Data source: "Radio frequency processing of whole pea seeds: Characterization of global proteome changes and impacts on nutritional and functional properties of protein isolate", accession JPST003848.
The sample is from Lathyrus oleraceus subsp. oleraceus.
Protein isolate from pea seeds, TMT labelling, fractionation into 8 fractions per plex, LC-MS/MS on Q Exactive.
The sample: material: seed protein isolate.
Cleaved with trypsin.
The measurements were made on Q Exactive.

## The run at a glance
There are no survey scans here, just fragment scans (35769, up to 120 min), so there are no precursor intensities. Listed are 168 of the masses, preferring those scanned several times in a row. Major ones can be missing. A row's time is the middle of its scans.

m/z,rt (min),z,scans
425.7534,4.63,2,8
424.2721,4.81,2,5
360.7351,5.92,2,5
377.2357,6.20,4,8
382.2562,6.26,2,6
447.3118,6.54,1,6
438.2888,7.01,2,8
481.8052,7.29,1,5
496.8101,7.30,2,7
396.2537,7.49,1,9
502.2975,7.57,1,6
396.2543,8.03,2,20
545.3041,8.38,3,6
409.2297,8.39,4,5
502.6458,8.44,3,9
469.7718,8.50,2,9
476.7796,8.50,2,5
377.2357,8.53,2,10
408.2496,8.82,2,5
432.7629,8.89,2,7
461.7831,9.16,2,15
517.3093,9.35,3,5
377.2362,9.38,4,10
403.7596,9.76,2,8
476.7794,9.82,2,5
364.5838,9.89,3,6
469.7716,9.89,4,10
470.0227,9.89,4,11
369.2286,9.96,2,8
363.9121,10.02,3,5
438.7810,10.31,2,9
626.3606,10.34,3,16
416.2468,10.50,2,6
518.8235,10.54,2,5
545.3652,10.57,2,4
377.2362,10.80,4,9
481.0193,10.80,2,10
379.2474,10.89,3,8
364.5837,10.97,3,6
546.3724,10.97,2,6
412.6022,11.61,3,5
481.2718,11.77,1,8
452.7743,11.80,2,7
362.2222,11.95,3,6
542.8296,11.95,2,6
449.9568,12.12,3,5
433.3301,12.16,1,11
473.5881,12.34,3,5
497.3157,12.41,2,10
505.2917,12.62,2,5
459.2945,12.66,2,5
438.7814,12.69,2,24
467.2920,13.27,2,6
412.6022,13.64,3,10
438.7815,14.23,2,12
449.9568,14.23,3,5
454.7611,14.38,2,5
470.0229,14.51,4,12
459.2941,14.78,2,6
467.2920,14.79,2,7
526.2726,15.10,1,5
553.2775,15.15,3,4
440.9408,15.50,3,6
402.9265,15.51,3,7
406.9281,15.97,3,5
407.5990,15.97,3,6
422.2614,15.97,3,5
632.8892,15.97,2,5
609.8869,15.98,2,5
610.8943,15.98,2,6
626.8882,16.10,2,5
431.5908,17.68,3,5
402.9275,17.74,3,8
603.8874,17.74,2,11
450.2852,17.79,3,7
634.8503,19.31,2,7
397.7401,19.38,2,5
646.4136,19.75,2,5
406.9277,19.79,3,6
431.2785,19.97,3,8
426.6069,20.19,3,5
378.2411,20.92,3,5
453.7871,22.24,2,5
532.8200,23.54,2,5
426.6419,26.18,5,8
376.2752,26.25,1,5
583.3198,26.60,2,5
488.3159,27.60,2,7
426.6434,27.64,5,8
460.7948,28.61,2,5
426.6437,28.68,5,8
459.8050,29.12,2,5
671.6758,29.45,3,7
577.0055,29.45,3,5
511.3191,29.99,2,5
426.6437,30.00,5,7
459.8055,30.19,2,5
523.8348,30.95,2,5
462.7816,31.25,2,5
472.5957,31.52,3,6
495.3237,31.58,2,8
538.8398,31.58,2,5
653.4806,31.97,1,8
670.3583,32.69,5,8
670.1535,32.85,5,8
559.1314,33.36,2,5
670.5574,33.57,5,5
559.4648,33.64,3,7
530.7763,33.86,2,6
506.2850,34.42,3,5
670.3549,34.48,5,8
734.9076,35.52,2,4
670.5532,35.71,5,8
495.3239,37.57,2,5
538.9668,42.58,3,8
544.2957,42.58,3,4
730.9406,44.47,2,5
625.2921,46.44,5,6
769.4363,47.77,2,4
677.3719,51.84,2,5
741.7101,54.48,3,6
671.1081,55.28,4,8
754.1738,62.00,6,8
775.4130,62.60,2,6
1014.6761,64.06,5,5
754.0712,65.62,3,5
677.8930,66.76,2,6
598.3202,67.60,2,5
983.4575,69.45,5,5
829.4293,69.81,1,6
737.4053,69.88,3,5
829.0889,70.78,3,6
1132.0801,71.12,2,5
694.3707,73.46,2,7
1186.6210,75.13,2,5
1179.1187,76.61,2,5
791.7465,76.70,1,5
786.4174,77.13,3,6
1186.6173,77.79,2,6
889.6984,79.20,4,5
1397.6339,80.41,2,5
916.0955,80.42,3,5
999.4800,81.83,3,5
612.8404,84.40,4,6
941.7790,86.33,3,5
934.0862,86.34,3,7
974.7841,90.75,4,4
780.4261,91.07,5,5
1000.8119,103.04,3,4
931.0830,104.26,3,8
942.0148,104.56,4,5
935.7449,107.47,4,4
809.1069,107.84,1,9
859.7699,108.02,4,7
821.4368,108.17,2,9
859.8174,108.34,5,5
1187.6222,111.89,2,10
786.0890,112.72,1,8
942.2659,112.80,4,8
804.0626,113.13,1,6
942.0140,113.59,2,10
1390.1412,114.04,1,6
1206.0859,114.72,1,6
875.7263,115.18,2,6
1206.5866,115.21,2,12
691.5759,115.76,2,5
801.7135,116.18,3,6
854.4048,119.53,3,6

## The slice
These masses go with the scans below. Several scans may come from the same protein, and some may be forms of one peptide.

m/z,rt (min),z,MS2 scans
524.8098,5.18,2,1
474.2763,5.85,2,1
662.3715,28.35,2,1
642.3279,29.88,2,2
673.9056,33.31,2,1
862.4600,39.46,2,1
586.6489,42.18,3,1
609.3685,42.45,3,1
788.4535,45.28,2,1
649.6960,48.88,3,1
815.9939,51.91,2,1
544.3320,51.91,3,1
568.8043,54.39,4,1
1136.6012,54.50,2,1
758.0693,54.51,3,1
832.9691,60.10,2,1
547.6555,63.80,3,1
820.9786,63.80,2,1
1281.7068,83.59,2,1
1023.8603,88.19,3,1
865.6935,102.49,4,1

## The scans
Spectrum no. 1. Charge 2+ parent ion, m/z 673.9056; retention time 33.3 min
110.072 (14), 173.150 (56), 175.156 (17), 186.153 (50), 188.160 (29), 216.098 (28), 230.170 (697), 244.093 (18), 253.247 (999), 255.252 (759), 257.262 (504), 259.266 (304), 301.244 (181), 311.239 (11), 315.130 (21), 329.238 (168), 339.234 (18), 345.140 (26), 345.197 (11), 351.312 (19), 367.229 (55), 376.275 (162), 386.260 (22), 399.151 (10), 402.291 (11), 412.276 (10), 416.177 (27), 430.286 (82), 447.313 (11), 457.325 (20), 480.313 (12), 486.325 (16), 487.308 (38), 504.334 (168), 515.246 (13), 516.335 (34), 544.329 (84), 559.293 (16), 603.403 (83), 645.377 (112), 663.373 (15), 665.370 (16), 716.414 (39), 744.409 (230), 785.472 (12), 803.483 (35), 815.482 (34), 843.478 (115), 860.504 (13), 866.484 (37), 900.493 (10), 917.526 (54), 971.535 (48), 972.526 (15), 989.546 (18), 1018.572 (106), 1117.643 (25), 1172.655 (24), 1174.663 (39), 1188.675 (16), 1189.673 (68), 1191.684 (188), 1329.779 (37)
Fragment annotation: y1 +K[+229.1629] at 376.275 | y2 +Q at 504.334 | y3 +V at 603.403 | y5 +EA at 803.483 | y6 +N at 917.526 | y7 +T at 1018.572 | b1 +[+229.1629]-V at 329.238 | b2 +T at 430.286 | b3 +N at 544.329 | b5 +EA at 744.409 | b6 +V at 843.478 | b7 +Q at 971.535 | y2-H2O at 486.325 | y2-NH3 at 487.308 | y5-H2O at 785.472 | y6-NH3 at 900.493 | b2-H2O at 412.276 | a1 at 301.244 | a2 at 402.291 | a3 at 516.335 | a5 at 716.414 | a6 at 815.482 | internal-NEA at 315.130 | internal-TNE at 345.140 | internal-TNEA at 416.177 | cleaved tag at 230.170
Peptide: [+229.1629]-VTNEAVQK[+229.1629] (prob. 99%)

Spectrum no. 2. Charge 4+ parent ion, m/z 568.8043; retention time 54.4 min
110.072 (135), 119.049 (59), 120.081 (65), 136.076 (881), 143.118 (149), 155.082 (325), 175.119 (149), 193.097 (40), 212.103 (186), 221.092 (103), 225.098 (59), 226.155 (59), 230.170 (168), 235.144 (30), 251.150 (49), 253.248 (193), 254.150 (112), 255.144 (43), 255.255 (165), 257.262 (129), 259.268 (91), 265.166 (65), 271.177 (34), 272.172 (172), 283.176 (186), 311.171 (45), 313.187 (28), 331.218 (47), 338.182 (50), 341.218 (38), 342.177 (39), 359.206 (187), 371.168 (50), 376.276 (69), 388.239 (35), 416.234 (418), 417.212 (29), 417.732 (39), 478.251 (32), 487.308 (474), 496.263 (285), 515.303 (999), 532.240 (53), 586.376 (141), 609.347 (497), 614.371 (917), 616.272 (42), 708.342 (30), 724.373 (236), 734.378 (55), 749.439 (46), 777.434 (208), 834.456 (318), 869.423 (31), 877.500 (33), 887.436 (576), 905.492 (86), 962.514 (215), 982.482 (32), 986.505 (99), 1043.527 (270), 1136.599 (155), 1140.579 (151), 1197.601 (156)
Fragment annotation: y1 +R at 175.119 | y2 +P at 272.172 | y4 +HS at 496.263 | y5 +I at 609.347 | y6 +D at 724.373 | y7 +Y at 887.436 | y8 +V at 986.505 | y9 +G at 1043.527 | y10 +P at 1140.579 | y11 +G at 1197.601 | b2 +[+229.1629]-EG at 416.234 | b3 +V at 515.303 | b4 +V at 614.371 | b5 +Y at 777.434 | b6 +G at 834.456 | b7 +A at 905.492 | b8 +G at 962.514 | y2-NH3 at 255.144 | y3-NH3 at 342.177 | y4-H2O at 478.251 | y7-H2O at 869.423 | a1 at 331.218 | a2 at 388.239 | a3 at 487.308 | a4 at 586.376 | a5 at 749.439 | a7 at 877.500 | precursor^2 at 1136.599 | internal-GP at 155.082 | internal-YG-CO at 193.097 | internal-GPG at 212.103 | internal-YG at 221.092 | internal-HS at 225.098 | internal-IH at 251.150 | internal-PGV at 254.150 | internal-GPGV at 311.171 | internal-IHS at 338.182 | internal-PGVY at 417.212 | internal-PGVYD at 532.240 | Imm-H at 110.072 | Imm-Y at 136.076 | cleaved tag at 230.170
Peptide: [+229.1629]-EGVVYGAGIGPGVYDIHSPR (prob. 99%)

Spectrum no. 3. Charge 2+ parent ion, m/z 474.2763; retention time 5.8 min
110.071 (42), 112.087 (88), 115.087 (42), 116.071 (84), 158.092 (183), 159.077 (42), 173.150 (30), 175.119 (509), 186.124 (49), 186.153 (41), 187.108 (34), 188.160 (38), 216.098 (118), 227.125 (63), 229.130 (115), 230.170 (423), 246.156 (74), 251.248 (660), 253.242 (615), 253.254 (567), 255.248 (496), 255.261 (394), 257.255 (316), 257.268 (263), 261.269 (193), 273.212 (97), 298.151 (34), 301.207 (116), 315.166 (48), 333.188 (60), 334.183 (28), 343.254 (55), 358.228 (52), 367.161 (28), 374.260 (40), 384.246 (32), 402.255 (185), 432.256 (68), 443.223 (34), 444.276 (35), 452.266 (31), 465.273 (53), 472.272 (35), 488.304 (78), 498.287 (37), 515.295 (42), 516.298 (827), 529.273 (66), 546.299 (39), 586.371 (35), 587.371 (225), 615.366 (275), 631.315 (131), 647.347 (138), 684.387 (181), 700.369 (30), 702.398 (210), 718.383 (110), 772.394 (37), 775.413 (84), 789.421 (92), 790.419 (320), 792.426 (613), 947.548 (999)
Fragment annotation: y1 +R at 175.119 | y2 +A at 246.156 | y3 +S at 333.188 | y4 +V at 432.256 | y5 +N at 546.299 | y6 +T at 647.347 | b1 +[+229.1629]-A at 301.207 | b2 +T at 402.255 | b3 +N at 516.298 | b4 +V at 615.366 | b5 +S at 702.398 | y1-NH3 at 158.092 | y2-NH3 at 229.130 | y5-NH3 at 529.273 | b2-H2O at 384.246 | b3-H2O at 498.287 | b5-H2O at 684.387 | a1 at 273.212 | a2 at 374.260 | a3 at 488.304 | a4 at 587.371 | precursor-H2O^2 at 465.273 | precursor at 947.548 | internal-TNV at 315.166 | Imm-R-NH3 at 112.087 | cleaved tag at 230.170
Peptide: [+229.1629]-ATNVSAR (prob. 99%)

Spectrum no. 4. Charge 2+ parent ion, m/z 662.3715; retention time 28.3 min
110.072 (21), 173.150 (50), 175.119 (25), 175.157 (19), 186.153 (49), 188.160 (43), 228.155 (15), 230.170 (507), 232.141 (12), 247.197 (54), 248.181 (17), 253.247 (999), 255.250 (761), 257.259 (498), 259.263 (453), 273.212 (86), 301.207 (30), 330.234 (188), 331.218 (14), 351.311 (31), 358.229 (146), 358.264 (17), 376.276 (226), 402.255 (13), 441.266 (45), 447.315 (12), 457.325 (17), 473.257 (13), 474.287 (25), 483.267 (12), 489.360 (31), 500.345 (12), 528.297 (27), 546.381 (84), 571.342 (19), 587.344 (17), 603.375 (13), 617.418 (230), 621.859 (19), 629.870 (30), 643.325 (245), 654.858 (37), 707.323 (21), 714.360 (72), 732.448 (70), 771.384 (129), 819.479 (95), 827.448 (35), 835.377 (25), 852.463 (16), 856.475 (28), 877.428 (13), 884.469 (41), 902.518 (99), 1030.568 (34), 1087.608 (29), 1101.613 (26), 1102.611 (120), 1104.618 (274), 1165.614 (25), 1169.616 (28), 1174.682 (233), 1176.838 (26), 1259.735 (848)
Fragment annotation: y1 +K[+229.1629] at 376.276 | y2 +I at 489.360 | y3 +G at 546.381 | y4 +A at 617.418 | y5 +D at 732.448 | y6 +S at 819.479 | b1 +[+229.1629]-Q at 358.229 | b4 +M[+15.9949]SD at 707.323 | b6 +AG at 835.377 | y1-H2O at 358.264 | y7-CH4SO at 902.518 | b2-CH4SO at 441.266 | b3-CH4SO at 528.297 | b4-CH4SO at 643.325 | b5-CH4SO at 714.360 | b6-CH4SO at 771.384 | b7-CH4SO at 884.469 | a1 at 330.234 | cleaved tag at 230.170
Peptide: [+229.1629]-QM[+15.9949]SDAGIK[+229.1629] (prob. 90%)

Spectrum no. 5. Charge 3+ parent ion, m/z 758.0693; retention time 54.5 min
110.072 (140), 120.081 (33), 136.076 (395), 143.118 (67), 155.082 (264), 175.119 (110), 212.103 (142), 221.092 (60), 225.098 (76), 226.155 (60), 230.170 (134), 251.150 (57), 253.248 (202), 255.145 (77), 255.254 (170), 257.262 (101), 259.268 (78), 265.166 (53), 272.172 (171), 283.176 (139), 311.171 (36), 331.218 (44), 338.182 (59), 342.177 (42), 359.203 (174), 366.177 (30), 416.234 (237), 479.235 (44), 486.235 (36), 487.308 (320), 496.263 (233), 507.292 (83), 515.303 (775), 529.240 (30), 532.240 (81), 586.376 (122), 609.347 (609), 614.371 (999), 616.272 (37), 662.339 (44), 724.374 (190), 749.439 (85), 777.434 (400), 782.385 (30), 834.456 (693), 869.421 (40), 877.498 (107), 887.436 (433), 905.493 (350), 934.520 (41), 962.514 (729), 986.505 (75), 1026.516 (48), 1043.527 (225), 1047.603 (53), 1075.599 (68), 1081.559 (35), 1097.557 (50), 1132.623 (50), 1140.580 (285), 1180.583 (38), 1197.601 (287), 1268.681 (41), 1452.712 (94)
The same neutral mass as scan 2, at another charge and at about the same time. Shared peaks include that scan's y4, y5, y6, y7, y8, y9, y10 and y11.
Fragment annotation: y1 +R at 175.119 | y2 +P at 272.172 | y3 +S at 359.203 | y4 +H at 496.263 | y5 +I at 609.347 | y6 +D at 724.374 | y7 +Y at 887.436 | y8 +V at 986.505 | y9 +G at 1043.527 | y10 +P at 1140.580 | y11 +G at 1197.601 | b2 +[+229.1629]-EG at 416.234 | b3 +V at 515.303 | b4 +V at 614.371 | b5 +Y at 777.434 | b6 +G at 834.456 | b7 +A at 905.493 | b8 +G at 962.514 | b9 +I at 1075.599 | b10 +G at 1132.623 | y2-NH3 at 255.145 | y3-NH3 at 342.177 | y4-NH3 at 479.235 | y7-H2O at 869.421 | y11-NH3 at 1180.583 | b12-H2O at 1268.681 | a1 at 331.218 | a3 at 487.308 | a4 at 586.376 | a5 at 749.439 | a7 at 877.498 | a8 at 934.520 | a9 at 1047.603 | internal-GP at 155.082 | internal-GPG at 212.103 | internal-YG at 221.092 | internal-HS at 225.098 | internal-IH at 251.150 | internal-GPGV at 311.171 | internal-IHS at 338.182 | internal-DIH at 366.177 | internal-YDIH at 529.240 | internal-PGVYD at 532.240 | Imm-H at 110.072 | Imm-Y at 136.076 | cleaved tag at 230.170
Peptide: [+229.1629]-EGVVYGAGIGPGVYDIHSPR (prob. 99%)

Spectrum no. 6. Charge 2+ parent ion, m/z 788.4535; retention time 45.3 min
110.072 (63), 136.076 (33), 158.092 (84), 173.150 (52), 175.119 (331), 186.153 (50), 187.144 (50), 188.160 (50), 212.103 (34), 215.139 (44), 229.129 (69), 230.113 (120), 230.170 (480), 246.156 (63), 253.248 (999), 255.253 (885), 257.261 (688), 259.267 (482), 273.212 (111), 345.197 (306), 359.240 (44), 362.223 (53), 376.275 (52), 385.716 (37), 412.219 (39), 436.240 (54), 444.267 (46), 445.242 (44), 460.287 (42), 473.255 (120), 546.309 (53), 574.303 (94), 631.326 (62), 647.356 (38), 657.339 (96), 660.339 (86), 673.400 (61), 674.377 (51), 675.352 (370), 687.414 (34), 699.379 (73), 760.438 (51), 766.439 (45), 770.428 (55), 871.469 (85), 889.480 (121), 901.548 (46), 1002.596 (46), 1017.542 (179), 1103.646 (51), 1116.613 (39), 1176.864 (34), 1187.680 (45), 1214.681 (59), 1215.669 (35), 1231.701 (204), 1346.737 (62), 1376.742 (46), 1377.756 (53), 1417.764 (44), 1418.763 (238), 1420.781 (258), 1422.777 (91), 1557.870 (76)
Fragment annotation: y1 +R at 175.119 | y2 +A at 246.156 | y3 +I at 359.240 | y4 +T at 460.287 | y6 +QV at 687.414 | y8 +IT at 901.548 | y9 +T at 1002.596 | y10 +T at 1103.646 | y11 +Q at 1231.701 | b1 +[+229.1629]-D at 345.197 | b2 +Q at 473.255 | b3 +T at 574.303 | b4 +T at 675.352 | b6 +IT at 889.480 | b7 +Q at 1017.542 | b8 +V at 1116.613 | y1-NH3 at 158.092 | y2-NH3 at 229.129 | y11-NH3 at 1214.681 | b4-H2O at 657.339 | b5-H2O at 770.428 | b6-H2O at 871.469 | a3 at 546.309 | a4 at 647.356 | cleaved tag at 230.170
Peptide: [+229.1629]-DQTTITQVTIAR (prob. 99%)

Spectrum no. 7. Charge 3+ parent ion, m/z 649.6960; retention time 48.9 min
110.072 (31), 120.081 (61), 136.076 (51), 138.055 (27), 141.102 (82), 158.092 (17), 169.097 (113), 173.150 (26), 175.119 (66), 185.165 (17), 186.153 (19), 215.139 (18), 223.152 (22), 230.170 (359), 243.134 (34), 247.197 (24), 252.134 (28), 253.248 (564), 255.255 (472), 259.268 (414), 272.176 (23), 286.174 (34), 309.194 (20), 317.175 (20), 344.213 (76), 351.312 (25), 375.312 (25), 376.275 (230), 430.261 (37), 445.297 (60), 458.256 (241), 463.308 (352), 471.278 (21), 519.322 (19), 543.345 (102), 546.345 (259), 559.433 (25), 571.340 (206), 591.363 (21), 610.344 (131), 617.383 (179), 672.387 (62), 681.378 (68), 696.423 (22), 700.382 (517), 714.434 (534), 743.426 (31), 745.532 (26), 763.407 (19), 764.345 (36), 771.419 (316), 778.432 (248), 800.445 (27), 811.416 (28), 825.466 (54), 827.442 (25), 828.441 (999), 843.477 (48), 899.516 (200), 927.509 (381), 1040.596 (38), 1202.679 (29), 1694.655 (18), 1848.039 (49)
Fragment annotation: y1 +K[+229.1629] at 376.275 | y2 +S at 463.308 | y3 +M[+15.9949] at 610.344 | y4 +A at 681.378 | y5 +P at 778.432 | b1 +[+229.1629]-N at 344.213 | b2 +N at 458.256 | b3 +L at 571.340 | b4 +E at 700.382 | b5 +A at 771.419 | b6 +G at 828.441 | b7 +V at 927.509 | b8 +I at 1040.596 | y2-H2O at 445.297 | y2-H2O^2 at 223.152 | y3-CH4SO at 546.345 | y4-CH4SO at 617.383 | y5-CH4SO at 714.434 | y6-CH4SO at 843.477 | b6-NH3 at 811.416 | a2 at 430.261 | a3 at 543.345 | a4 at 672.387 | a5 at 743.426 | a6 at 800.445 | a7 at 899.516 | internal-PA-CO at 141.102 | internal-PA at 169.097 | internal-LE-CO at 215.139 | internal-LE at 243.134 | cleaved tag at 230.170
Peptide: [+229.1629]-NNLEAGVIEPAM[+15.9949]SK[+229.1629] (prob. 99%)

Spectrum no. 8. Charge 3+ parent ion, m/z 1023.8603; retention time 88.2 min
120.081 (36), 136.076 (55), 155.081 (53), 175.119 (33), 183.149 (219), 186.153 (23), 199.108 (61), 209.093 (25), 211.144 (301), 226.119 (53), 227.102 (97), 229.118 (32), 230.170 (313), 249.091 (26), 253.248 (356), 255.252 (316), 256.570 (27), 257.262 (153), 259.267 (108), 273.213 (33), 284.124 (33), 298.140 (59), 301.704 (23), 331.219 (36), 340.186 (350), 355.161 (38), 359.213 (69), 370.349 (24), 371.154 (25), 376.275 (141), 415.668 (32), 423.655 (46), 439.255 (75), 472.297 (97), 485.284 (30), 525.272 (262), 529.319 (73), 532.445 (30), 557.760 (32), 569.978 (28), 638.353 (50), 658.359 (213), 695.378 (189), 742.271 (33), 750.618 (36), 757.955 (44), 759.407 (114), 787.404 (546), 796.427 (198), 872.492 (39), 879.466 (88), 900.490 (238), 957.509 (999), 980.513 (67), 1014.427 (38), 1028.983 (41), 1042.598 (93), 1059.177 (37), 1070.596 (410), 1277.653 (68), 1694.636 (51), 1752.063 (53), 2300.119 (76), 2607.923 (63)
Fragment annotation: y1 +K[+229.1629] at 376.275 | y2 +C[+45.9877] at 525.272 | y3 +I at 638.353 | y4 +G at 695.378 | y5 +T at 796.427 | b1 +[+229.1629]-E at 359.213 | b2 +L at 472.297 | b3 +G at 529.319 | b4 +E at 658.359 | b5 +E at 787.404 | b6 +I at 900.490 | b7 +G at 957.509 | b8 +I at 1070.596 | y6-CH4SO at 879.466 | y7-CH4SO at 980.513 | a1 at 331.219 | a5 at 759.407 | a6 at 872.492 | a8 at 1042.598 | internal-GP at 155.081 | internal-IP-CO at 183.149 | internal-PE-CO at 199.108 | internal-PE-H2O at 209.093 | internal-IP at 211.144 | internal-PE at 227.102 | internal-EV at 229.118 | internal-TM[+15.9949] at 249.091 | internal-GPE at 284.124 | internal-PEA at 298.140 | internal-PIE at 340.186 | internal-GPEA at 355.161 | internal-PIEV at 439.255 | Imm-Y at 136.076 | cleaved tag at 230.170
Peptide: [+229.1629]-ELGEEIGIPIEVYGPEATM[+15.9949]TGIC[+45.9877]K[+229.1629] (prob. 45%) or [+229.1629]-ELGEEIGIPLEVYGPEATM[+15.9949]TGIC[+45.9877]K[+229.1629] (prob. 45%)
I/L variants: identical fragment masses.

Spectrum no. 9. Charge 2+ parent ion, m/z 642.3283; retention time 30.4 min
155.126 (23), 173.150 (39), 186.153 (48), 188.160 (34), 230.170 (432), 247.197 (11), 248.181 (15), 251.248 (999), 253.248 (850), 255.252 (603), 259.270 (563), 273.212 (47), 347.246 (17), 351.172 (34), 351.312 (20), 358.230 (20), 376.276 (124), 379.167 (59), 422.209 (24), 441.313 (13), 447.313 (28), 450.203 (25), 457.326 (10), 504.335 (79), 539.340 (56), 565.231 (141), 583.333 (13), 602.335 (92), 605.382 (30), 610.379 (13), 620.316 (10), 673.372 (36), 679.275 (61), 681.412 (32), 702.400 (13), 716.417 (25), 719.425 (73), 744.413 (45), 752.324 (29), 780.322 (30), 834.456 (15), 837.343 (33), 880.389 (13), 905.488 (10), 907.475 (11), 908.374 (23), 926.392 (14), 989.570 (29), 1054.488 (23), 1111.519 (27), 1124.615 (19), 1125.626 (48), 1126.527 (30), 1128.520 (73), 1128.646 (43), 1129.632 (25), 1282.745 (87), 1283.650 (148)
Fragment annotation: y1 +K[+229.1629] at 376.276 | y2 +A at 447.313 | y3 +G at 504.335 | y4 +T at 605.382 | y5 +N at 719.425 | y6 +D at 834.456 | y7 +A at 905.488 | b1 +[+229.1629]-C[+45.9877] at 379.167 | b2 +A at 450.203 | b3 +D at 565.231 | b4 +N at 679.275 | b5 +T at 780.322 | b6 +G at 837.343 | b7 +A at 908.374 | y5-NH3 at 702.400 | a1 at 351.172 | a2 at 422.209 | a5 at 752.324 | a7 at 880.389 | precursor at 1283.650 | cleaved tag at 230.170
Peptide: [+229.1629]-C[+45.9877]ADNTGAK[+229.1629] (prob. 90%)

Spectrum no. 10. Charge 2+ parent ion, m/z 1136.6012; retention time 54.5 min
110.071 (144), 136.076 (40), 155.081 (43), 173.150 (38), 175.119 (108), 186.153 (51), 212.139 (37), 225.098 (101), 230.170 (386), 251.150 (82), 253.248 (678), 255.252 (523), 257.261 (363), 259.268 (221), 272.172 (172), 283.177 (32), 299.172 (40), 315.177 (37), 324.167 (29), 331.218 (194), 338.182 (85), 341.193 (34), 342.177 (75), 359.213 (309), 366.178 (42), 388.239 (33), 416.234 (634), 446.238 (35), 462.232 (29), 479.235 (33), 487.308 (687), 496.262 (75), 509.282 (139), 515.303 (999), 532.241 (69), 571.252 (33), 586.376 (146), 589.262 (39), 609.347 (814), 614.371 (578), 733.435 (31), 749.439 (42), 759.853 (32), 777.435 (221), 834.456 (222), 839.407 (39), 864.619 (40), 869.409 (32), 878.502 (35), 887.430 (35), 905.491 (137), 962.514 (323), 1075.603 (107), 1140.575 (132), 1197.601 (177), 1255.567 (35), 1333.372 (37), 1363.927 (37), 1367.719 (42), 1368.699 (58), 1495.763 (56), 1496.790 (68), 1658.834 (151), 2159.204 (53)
The same neutral mass as scan 2, at another charge and at about the same time. The peaks in common include scan 2's b8, y1, y2, y4, y5, y7, y10 and y11.
Fragment annotation: y1 +R at 175.119 | y2 +P at 272.172 | y4 +HS at 496.262 | y5 +I at 609.347 | y7 +YD at 887.430 | y10 +PGV at 1140.575 | y11 +G at 1197.601 | y13 +GI at 1367.719 | y15 +GA at 1495.763 | y16 +Y at 1658.834 | b1 +[+229.1629]-E at 359.213 | b2 +G at 416.234 | b3 +V at 515.303 | b4 +V at 614.371 | b5 +Y at 777.435 | b6 +G at 834.456 | b7 +A at 905.491 | b8 +G at 962.514 | b9 +I at 1075.603 | y3-H2O at 341.193 | y3-NH3 at 342.177 | y4-NH3 at 479.235 | a1 at 331.218 | a2 at 388.239 | a3 at 487.308 | a4 at 586.376 | a5 at 749.439 | internal-GP at 155.081 | internal-HS at 225.098 | internal-IH at 251.150 | internal-GAGI at 299.172 | internal-IHS at 338.182 | internal-DIH at 366.178 | internal-PGVYD at 532.241 | Imm-H at 110.071 | Imm-Y at 136.076 | cleaved tag at 230.170
Peptide: [+229.1629]-EGVVYGAGIGPGVYDIHSPR (prob. 99%)

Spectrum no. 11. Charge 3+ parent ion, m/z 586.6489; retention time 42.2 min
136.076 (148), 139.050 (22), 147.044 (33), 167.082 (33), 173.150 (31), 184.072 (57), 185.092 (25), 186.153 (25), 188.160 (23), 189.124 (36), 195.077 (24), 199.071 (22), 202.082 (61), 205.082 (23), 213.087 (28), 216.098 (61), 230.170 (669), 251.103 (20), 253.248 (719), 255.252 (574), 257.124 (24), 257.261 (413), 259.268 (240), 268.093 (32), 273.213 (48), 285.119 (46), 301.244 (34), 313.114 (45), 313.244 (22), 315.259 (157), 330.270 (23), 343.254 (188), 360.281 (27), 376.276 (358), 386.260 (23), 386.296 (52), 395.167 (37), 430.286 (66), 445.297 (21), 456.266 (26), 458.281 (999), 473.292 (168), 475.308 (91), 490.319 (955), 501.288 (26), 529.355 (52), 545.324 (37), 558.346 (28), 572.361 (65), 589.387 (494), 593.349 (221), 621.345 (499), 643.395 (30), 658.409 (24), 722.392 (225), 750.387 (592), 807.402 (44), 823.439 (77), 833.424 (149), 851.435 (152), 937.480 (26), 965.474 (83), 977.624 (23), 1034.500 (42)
Fragment annotation: no ion series assigned
Peptide: no reliable match

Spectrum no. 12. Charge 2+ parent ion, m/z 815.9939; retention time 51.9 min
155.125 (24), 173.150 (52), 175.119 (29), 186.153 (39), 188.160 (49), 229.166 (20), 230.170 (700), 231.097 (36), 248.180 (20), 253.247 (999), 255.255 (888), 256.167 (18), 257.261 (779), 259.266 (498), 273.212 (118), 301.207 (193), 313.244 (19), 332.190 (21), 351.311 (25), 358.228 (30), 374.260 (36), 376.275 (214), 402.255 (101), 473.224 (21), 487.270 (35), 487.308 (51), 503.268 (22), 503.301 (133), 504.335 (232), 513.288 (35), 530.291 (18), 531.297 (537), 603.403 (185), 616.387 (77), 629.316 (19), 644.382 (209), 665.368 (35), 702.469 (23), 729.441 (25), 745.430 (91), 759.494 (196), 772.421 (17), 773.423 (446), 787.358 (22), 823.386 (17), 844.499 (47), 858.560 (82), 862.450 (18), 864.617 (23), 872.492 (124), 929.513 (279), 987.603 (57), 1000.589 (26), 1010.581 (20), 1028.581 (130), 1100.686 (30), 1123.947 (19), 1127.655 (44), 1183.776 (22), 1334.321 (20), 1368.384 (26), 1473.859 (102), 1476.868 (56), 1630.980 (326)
Fragment annotation: y1 +K[+229.1629] at 376.275 | y2 +Q at 504.335 | y3 +V at 603.403 | y4 +V at 702.469 | y5 +G at 759.494 | y6 +V at 858.560 | y7 +E at 987.603 | y8 +I at 1100.686 | b1 +[+229.1629]-A at 301.207 | b2 +T at 402.255 | b3 +E at 531.297 | b4 +I at 644.382 | b5 +E at 773.423 | b6 +V at 872.492 | b7 +G at 929.513 | b8 +V at 1028.581 | b9 +V at 1127.655 | y2-NH3 at 487.308 | b3-H2O at 513.288 | b8-H2O at 1010.581 | a1 at 273.212 | a2 at 374.260 | a3 at 503.301 | a4 at 616.387 | a5 at 745.430 | a6 at 844.499 | a8 at 1000.589 | precursor at 1630.980 | internal-VGV at 256.167 | internal-TEIE at 473.224 | cleaved tag at 230.170
Peptide: [+229.1629]-ATEIEVGVVQK[+229.1629] (prob. 99%)

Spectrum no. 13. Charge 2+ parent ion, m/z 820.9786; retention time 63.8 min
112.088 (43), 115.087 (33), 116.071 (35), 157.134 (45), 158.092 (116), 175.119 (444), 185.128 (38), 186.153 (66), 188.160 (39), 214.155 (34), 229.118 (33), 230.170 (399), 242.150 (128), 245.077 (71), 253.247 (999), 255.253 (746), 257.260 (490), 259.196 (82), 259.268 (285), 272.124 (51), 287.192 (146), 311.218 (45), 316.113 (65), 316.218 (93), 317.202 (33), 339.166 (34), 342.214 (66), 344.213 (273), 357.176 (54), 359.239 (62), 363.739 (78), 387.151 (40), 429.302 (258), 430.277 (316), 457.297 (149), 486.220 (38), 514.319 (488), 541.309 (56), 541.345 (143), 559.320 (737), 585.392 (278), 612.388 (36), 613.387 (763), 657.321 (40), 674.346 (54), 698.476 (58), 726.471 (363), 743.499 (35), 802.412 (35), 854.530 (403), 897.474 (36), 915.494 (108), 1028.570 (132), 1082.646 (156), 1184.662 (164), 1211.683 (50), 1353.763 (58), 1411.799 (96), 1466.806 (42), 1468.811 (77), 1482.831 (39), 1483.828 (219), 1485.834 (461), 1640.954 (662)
Fragment annotation: y1 +R at 175.119 | y3 +AL at 359.239 | y4 +A at 430.277 | y5 +E at 559.320 | y6 +D at 674.346 | y8 +QI at 915.494 | y9 +I at 1028.570 | y11 +GV at 1184.662 | b1 +[+229.1629]-G at 287.192 | b2 +G at 344.213 | b3 +I at 457.297 | b4 +G at 514.319 | b5 +V at 613.387 | b6 +I at 726.471 | b7 +Q at 854.530 | b9 +ID at 1082.646 | b10 +E at 1211.683 | b12 +AA at 1353.763 | y1-NH3 at 158.092 | y3-NH3 at 342.214 | y5-H2O at 541.309 | y6-NH3 at 657.321 | y8-H2O at 897.474 | a1 at 259.196 | a2 at 316.218 | a3 at 429.302 | a5 at 585.392 | a6 at 698.476 | precursor at 1640.954 | internal-AL-CO at 157.134 | internal-AL at 185.128 | internal-IQ-CO at 214.155 | internal-ID at 229.118 | internal-IQ at 242.150 | internal-DE at 245.077 | internal-EAA at 272.124 | internal-DEA at 316.113 | internal-QID at 357.176 | internal-DEAA at 387.151 | internal-QIDE at 486.220 | Imm-R-NH3 at 112.088 | cleaved tag at 230.170
Peptide: [+229.1629]-GGIGVIQIDEAALR (prob. 99%)

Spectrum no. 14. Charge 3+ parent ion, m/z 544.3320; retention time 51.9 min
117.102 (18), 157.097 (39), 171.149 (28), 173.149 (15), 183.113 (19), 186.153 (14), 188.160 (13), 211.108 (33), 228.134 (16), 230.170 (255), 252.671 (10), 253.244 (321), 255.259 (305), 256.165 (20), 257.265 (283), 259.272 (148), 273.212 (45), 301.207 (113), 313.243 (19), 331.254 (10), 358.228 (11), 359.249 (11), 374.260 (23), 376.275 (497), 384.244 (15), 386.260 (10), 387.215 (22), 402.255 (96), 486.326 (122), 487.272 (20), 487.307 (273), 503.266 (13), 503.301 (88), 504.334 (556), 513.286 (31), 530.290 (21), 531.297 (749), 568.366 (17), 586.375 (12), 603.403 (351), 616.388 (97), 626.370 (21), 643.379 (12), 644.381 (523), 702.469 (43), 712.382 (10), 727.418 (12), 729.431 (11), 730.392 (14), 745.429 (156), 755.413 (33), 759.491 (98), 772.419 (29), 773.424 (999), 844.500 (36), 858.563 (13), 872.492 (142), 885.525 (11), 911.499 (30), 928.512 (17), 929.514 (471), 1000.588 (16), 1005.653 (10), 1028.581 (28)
The same neutral mass as scan 12, at another charge and at about the same time. Shared peaks include that scan's b7, b8, y1, y2, y3, y4, y5 and y6.
Fragment annotation: y1 +K[+229.1629] at 376.275 | y2 +Q at 504.334 | y2^2 at 252.671 | y3 +V at 603.403 | y4 +V at 702.469 | y5 +G at 759.491 | y6 +V at 858.563 | b1 +[+229.1629]-A at 301.207 | b2 +T at 402.255 | b3 +E at 531.297 | b4 +I at 644.381 | b5 +E at 773.424 | b6 +V at 872.492 | b7 +G at 929.514 | b8 +V at 1028.581 | y1-NH3 at 359.249 | y2-H2O at 486.326 | y2-NH3 at 487.307 | y3-NH3 at 586.375 | b2-H2O at 384.244 | b3-H2O at 513.286 | b4-H2O at 626.370 | b5-H2O at 755.413 | b7-H2O at 911.499 | a1 at 273.212 | a2 at 374.260 | a3 at 503.301 | a4 at 616.388 | a5 at 745.429 | a6 at 844.500 | a8 at 1000.588 | internal-VG at 157.097 | internal-VQ at 228.134 | internal-VGV at 256.165 | cleaved tag at 230.170
Peptide: [+229.1629]-ATEIEVGVVQK[+229.1629] (prob. 99%)

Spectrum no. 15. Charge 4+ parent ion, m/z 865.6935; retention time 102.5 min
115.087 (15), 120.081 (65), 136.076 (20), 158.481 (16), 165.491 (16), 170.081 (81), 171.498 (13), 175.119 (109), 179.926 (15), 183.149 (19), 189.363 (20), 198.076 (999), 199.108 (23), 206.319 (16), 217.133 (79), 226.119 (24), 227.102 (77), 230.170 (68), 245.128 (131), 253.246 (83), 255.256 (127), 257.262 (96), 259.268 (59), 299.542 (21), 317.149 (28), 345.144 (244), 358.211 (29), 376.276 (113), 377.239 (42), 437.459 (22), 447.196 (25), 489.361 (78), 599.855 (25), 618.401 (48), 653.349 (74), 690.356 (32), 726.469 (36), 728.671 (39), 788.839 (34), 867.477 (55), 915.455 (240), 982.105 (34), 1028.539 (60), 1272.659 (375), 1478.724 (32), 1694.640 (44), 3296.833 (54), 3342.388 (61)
Fragment annotation: no ion series assigned
Peptide: not identified

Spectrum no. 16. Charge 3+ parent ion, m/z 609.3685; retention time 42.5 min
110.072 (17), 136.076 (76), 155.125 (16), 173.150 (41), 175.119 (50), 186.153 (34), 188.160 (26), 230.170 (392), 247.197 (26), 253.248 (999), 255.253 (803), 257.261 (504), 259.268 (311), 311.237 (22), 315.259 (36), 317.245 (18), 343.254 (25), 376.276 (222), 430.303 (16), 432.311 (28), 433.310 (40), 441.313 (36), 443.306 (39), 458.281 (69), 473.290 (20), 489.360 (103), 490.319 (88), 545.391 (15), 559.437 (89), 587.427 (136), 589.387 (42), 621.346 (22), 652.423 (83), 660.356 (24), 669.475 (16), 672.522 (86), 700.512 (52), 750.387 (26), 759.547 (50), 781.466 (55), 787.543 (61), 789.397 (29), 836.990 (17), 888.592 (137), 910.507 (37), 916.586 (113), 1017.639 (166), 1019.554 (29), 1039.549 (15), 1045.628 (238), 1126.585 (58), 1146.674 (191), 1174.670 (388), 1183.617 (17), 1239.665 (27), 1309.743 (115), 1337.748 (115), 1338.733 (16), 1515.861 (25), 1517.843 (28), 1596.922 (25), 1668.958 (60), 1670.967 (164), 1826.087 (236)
Fragment annotation: y1 +K[+229.1629] at 376.276 | y2 +I at 489.360 | y3 +Y at 652.423 | y4 +E at 781.466 | y5 +E at 910.507 | y6 +E at 1039.549 | y7 +S at 1126.585 | y8 +I at 1239.665 | b1 +[+229.1629]-K[+229.1629] at 587.427 | b2 +I at 700.512 | b3 +S at 787.543 | b4 +E at 916.586 | b5 +E at 1045.628 | b6 +E at 1174.670 | a1 at 559.437 | a2 at 672.522 | a3 at 759.547 | a4 at 888.592 | a5 at 1017.639 | a6 at 1146.674 | precursor at 1826.087 | Imm-Y at 136.076 | cleaved tag at 230.170
Peptide: [+229.1629]-K[+229.1629]ISEEEYIK[+229.1629] (prob. 99%)

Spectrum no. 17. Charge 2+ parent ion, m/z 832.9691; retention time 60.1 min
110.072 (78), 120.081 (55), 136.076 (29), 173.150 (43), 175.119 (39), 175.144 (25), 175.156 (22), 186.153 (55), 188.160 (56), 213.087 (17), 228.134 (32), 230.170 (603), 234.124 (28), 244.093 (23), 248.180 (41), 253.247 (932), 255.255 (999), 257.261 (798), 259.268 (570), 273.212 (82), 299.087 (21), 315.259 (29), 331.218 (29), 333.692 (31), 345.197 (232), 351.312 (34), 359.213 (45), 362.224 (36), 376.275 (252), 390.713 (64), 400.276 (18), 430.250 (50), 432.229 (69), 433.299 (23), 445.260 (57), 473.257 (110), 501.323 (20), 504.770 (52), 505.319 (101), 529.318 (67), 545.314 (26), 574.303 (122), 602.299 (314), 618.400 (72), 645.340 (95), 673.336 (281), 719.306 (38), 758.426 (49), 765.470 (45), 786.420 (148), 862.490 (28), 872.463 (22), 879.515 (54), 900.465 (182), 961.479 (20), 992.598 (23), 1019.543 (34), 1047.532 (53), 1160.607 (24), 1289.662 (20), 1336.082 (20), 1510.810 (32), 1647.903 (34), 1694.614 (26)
Fragment annotation: y1 +K[+229.1629] at 376.275 | y2 +E at 505.319 | y3 +L at 618.400 | y4 +F at 765.470 | y5 +N at 879.515 | y6 +I at 992.598 | b1 +[+229.1629]-D at 345.197 | b2 +Q at 473.257 | b3 +E at 602.299 | b4 +A at 673.336 | b5 +I at 786.420 | b6 +N at 900.465 | b7 +F at 1047.532 | b8 +L at 1160.607 | b9 +E at 1289.662 | y5-NH3 at 862.490 | a2 at 445.260 | a3 at 574.303 | a4 at 645.340 | a5 at 758.426 | a6 at 872.463 | a7 at 1019.543 | Imm-F at 120.081 | cleaved tag at 230.170
Peptide: [+229.1629]-DQEAINFLEK[+229.1629] (prob. 99%)

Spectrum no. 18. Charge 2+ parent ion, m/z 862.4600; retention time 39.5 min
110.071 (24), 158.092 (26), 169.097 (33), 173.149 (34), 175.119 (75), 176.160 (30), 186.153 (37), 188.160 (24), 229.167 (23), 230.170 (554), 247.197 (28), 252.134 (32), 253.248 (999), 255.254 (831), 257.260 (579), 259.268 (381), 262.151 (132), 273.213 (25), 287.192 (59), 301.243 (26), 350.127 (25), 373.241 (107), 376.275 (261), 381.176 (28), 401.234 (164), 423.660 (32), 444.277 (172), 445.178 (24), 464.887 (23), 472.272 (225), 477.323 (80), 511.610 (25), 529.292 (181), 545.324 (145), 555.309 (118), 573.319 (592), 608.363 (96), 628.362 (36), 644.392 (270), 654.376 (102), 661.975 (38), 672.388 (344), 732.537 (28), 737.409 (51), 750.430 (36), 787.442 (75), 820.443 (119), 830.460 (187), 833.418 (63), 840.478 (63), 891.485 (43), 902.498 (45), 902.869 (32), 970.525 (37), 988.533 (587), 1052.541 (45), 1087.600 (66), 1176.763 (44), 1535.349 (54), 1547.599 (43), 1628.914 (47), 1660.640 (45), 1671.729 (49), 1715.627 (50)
Fragment annotation: y1 +K[+229.1629] at 376.275 | y2 +T at 477.323 | y3 +M at 608.363 | y4 +E at 737.409 | y7 +PAM[+15.9949] at 1052.541 | b1 +[+229.1629]-G at 287.192 | b2 +N at 401.234 | b3 +A at 472.272 | b4 +T at 573.319 | b5 +V at 672.388 | b7 +PA at 840.478 | y5-CH4SO at 820.443 | y6-CH4SO at 891.485 | y7-CH4SO at 988.533 | y8-CH4SO at 1087.600 | b4-H2O at 555.309 | b5-H2O at 654.376 | a2 at 373.241 | a3 at 444.277 | a4 at 545.324 | a5 at 644.392 | precursor-CH4SO^2 at 830.460 | internal-PAM[+15.9949]E at 445.178 | cleaved tag at 230.170
Peptide: [+229.1629]-GNATVPAM[+15.9949]EMTK[+229.1629] (prob. 99%)

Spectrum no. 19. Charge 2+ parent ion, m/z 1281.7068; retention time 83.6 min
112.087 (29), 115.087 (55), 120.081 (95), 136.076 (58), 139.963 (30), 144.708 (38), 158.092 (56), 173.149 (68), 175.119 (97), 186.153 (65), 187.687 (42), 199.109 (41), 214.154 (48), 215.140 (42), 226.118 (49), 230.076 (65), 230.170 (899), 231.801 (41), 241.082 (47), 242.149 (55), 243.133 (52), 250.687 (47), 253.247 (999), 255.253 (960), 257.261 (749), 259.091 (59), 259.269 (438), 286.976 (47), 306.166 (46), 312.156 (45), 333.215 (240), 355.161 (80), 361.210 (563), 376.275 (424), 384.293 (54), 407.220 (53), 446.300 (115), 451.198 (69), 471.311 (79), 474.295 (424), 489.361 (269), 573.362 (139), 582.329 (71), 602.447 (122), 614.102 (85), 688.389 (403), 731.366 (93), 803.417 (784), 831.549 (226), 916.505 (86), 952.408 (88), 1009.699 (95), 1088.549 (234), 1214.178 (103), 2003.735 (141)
Fragment annotation: y1 +K[+229.1629] at 376.275 | y2 +L at 489.361 | y3 +I at 602.447 | y6 +GAT at 831.549 | b1 +[+229.1629]-M at 361.210 | b2 +L at 474.295 | b3 +V at 573.362 | b4 +D at 688.389 | b5 +D at 803.417 | b6 +I at 916.505 | b8 +GD at 1088.549 | a1 at 333.215 | a2 at 446.300 | cleaved tag at 230.170
Peptide: [+229.1629]-MLVDDIGDVTITNDGATILK[+229.1629] (prob. 99%)

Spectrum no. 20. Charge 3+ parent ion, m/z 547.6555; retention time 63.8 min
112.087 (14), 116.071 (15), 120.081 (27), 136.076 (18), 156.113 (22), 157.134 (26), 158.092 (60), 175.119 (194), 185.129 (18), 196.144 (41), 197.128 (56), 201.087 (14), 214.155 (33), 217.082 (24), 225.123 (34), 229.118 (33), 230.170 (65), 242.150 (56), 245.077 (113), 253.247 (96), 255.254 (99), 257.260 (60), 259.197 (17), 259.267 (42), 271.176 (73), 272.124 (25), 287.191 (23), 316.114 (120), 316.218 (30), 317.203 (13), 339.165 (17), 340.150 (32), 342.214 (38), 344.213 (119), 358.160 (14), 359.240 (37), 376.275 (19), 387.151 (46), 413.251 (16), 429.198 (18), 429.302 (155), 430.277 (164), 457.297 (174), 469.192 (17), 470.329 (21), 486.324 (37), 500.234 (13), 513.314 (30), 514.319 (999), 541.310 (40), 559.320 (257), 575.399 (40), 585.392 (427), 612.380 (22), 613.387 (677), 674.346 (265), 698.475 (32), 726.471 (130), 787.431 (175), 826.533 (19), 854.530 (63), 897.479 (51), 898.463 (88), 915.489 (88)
The same neutral mass as scan 13, at another charge and at about the same time. Shared peaks include scan 13's b6, b7, y1, y3, y4, y5, y6 and y8.
Fragment annotation: y1 +R at 175.119 | y3 +AL at 359.240 | y4 +A at 430.277 | y5 +E at 559.320 | y6 +D at 674.346 | y7 +I at 787.431 | y8 +Q at 915.489 | b1 +[+229.1629]-G at 287.191 | b2 +G at 344.213 | b3 +I at 457.297 | b4 +G at 514.319 | b5 +V at 613.387 | b6 +I at 726.471 | b7 +Q at 854.530 | y1-NH3 at 158.092 | y2-NH3 at 271.176 | y3-NH3 at 342.214 | y4-NH3 at 413.251 | y5-H2O at 541.310 | y8-H2O at 897.479 | y8-NH3 at 898.463 | a1 at 259.197 | a2 at 316.218 | a3 at 429.302 | a4 at 486.324 | a5 at 585.392 | a6 at 698.475 | a7 at 826.533 | internal-AL-CO at 157.134 | internal-AL at 185.129 | internal-EA at 201.087 | internal-IQ-CO at 214.155 | internal-DE-CO at 217.082 | internal-ID at 229.118 | internal-IQ at 242.150 | internal-DE at 245.077 | internal-EAA at 272.124 | internal-DEA at 316.114 | internal-IDE-H2O at 340.150 | internal-IDE at 358.160 | internal-DEAA at 387.151 | internal-IDEA at 429.198 | Imm-R-NH3 at 112.087 | cleaved tag at 230.170
Peptide: [+229.1629]-GGIGVIQIDEAALR (prob. 99%)

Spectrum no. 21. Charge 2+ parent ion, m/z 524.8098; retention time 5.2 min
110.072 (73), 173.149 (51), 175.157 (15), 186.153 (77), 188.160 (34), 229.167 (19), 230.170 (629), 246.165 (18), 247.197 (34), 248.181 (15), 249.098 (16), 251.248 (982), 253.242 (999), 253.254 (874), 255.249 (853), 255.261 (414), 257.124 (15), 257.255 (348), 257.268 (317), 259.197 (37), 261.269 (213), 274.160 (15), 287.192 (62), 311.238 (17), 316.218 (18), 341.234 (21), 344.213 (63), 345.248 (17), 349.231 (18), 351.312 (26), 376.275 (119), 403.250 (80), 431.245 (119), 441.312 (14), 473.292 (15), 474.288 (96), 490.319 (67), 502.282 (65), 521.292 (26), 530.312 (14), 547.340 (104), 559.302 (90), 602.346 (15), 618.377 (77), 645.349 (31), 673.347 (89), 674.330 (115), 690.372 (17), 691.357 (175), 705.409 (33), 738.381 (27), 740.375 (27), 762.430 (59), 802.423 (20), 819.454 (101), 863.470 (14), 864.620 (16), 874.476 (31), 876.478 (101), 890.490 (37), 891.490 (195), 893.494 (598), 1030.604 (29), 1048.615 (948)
Fragment annotation: y1 +K[+229.1629] at 376.275 | y2 +N at 490.319 | y3 +G at 547.340 | y4 +A at 618.377 | y5 +S at 705.409 | y6 +G at 762.430 | b1 +[+229.1629]-G at 287.192 | b2 +G at 344.213 | b3 +S at 431.245 | b4 +A at 502.282 | b5 +G at 559.302 | b6 +N at 673.347 | y2-NH3 at 473.292 | y3-NH3 at 530.312 | a1 at 259.197 | a2 at 316.218 | a3 at 403.250 | a4 at 474.288 | a6 at 645.349 | precursor at 1048.615 | cleaved tag at 230.170
Peptide: [+229.1629]-GGSAGNK[+229.1629] (prob. 90%)

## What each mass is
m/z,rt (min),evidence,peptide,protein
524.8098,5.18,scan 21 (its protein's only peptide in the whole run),[+229.1629]-GGSAGNK[+229.1629],60S ribosomal protein L23A (A0A9D4W3X7) (rests on one peptide)
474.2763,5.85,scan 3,[+229.1629]-ATNVSAR,5-methyltetrahydropteroyltriglutamate--homocysteine S-methyltransferase (A0A068LJH6)
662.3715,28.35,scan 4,[+229.1629]-QM[+15.9949]SDAGIK[+229.1629],5-methyltetrahydropteroyltriglutamate--homocysteine S-methyltransferase (A0A068LJH6)
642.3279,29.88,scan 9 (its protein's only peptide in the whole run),[+229.1629]-C[+45.9877]ADNTGAK[+229.1629],60S ribosomal protein L23A (A0A9D4W3X7) (rests on one peptide)
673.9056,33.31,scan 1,[+229.1629]-VTNEAVQK[+229.1629],5-methyltetrahydropteroyltriglutamate--homocysteine S-methyltransferase (A0A068LJH6)
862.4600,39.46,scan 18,[+229.1629]-GNATVPAM[+15.9949]EMTK[+229.1629],5-methyltetrahydropteroyltriglutamate--homocysteine S-methyltransferase (A0A068LJH6)
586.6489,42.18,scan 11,unassigned,-
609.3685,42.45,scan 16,[+229.1629]-K[+229.1629]ISEEEYIK[+229.1629],5-methyltetrahydropteroyltriglutamate--homocysteine S-methyltransferase (A0A068LJH6)
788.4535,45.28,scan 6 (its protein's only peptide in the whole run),[+229.1629]-DQTTITQVTIAR,Prefoldin subunit 3 (A0A9D5BN69) (rests on one peptide)
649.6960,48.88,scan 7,[+229.1629]-NNLEAGVIEPAM[+15.9949]SK[+229.1629],T-complex protein 1 subunit alpha (A0A9D4VIY4)
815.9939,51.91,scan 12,[+229.1629]-ATEIEVGVVQK[+229.1629],Proteasome subunit alpha type (A0A9D5BKT1)
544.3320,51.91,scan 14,[+229.1629]-ATEIEVGVVQK[+229.1629],Proteasome subunit alpha type (A0A9D5BKT1)
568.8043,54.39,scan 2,[+229.1629]-EGVVYGAGIGPGVYDIHSPR,5-methyltetrahydropteroyltriglutamate--homocysteine S-methyltransferase (A0A068LJH6)
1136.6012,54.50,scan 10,[+229.1629]-EGVVYGAGIGPGVYDIHSPR,5-methyltetrahydropteroyltriglutamate--homocysteine S-methyltransferase (A0A068LJH6)
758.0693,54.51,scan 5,[+229.1629]-EGVVYGAGIGPGVYDIHSPR,5-methyltetrahydropteroyltriglutamate--homocysteine S-methyltransferase (A0A068LJH6)
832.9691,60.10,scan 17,[+229.1629]-DQEAINFLEK[+229.1629],Proteasome subunit alpha type (A0A9D5BKT1)
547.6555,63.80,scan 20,[+229.1629]-GGIGVIQIDEAALR,5-methyltetrahydropteroyltriglutamate--homocysteine S-methyltransferase (A0A068LJH6)
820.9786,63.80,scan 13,[+229.1629]-GGIGVIQIDEAALR,5-methyltetrahydropteroyltriglutamate--homocysteine S-methyltransferase (A0A068LJH6)
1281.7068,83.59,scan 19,[+229.1629]-MLVDDIGDVTITNDGATILK[+229.1629],T-complex protein 1 subunit alpha (A0A9D4VIY4)
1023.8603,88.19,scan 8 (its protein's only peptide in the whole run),[+229.1629]-ELGEEIGIPIEVYGPEATM[+15.9949]TGIC[+45.9877]K[+229.1629] (I or L uncertain),ATP citrate synthase (A0A9D5BLA5) (rests on one peptide)
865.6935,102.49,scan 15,unassigned,-

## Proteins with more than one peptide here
- Scans 1, 2, 3, 4, 5, 10, 13, 16, 18 and 20: 7 peptides of 5-methyltetrahydropteroyltriglutamate--homocysteine S-methyltransferase (KIW84_032937, A0A068LJH6). These scans cover residues 48-55, 100-111, 393-400, 413-419, 457-465, 597-610 and 685-704 of its 763 residues.
- Scans 7 and 19: 2 peptides of T-complex protein 1 subunit alpha (KIW84_071694, A0A9D4VIY4). These scans cover residues 47-66 and 500-513 of its 544 residues.
- Scans 9 and 21: 2 peptides of 60S ribosomal protein L23A (KIW84_031938, A0A9D4W3X7). These scans cover residues 7-13 and 28-35 of its 140 residues.
- Scans 12, 14 and 17: 2 peptides of Proteasome subunit alpha type (KIW84_013565, A0A9D5BKT1). These scans cover residues 172-181 and 212-222 of its 246 residues.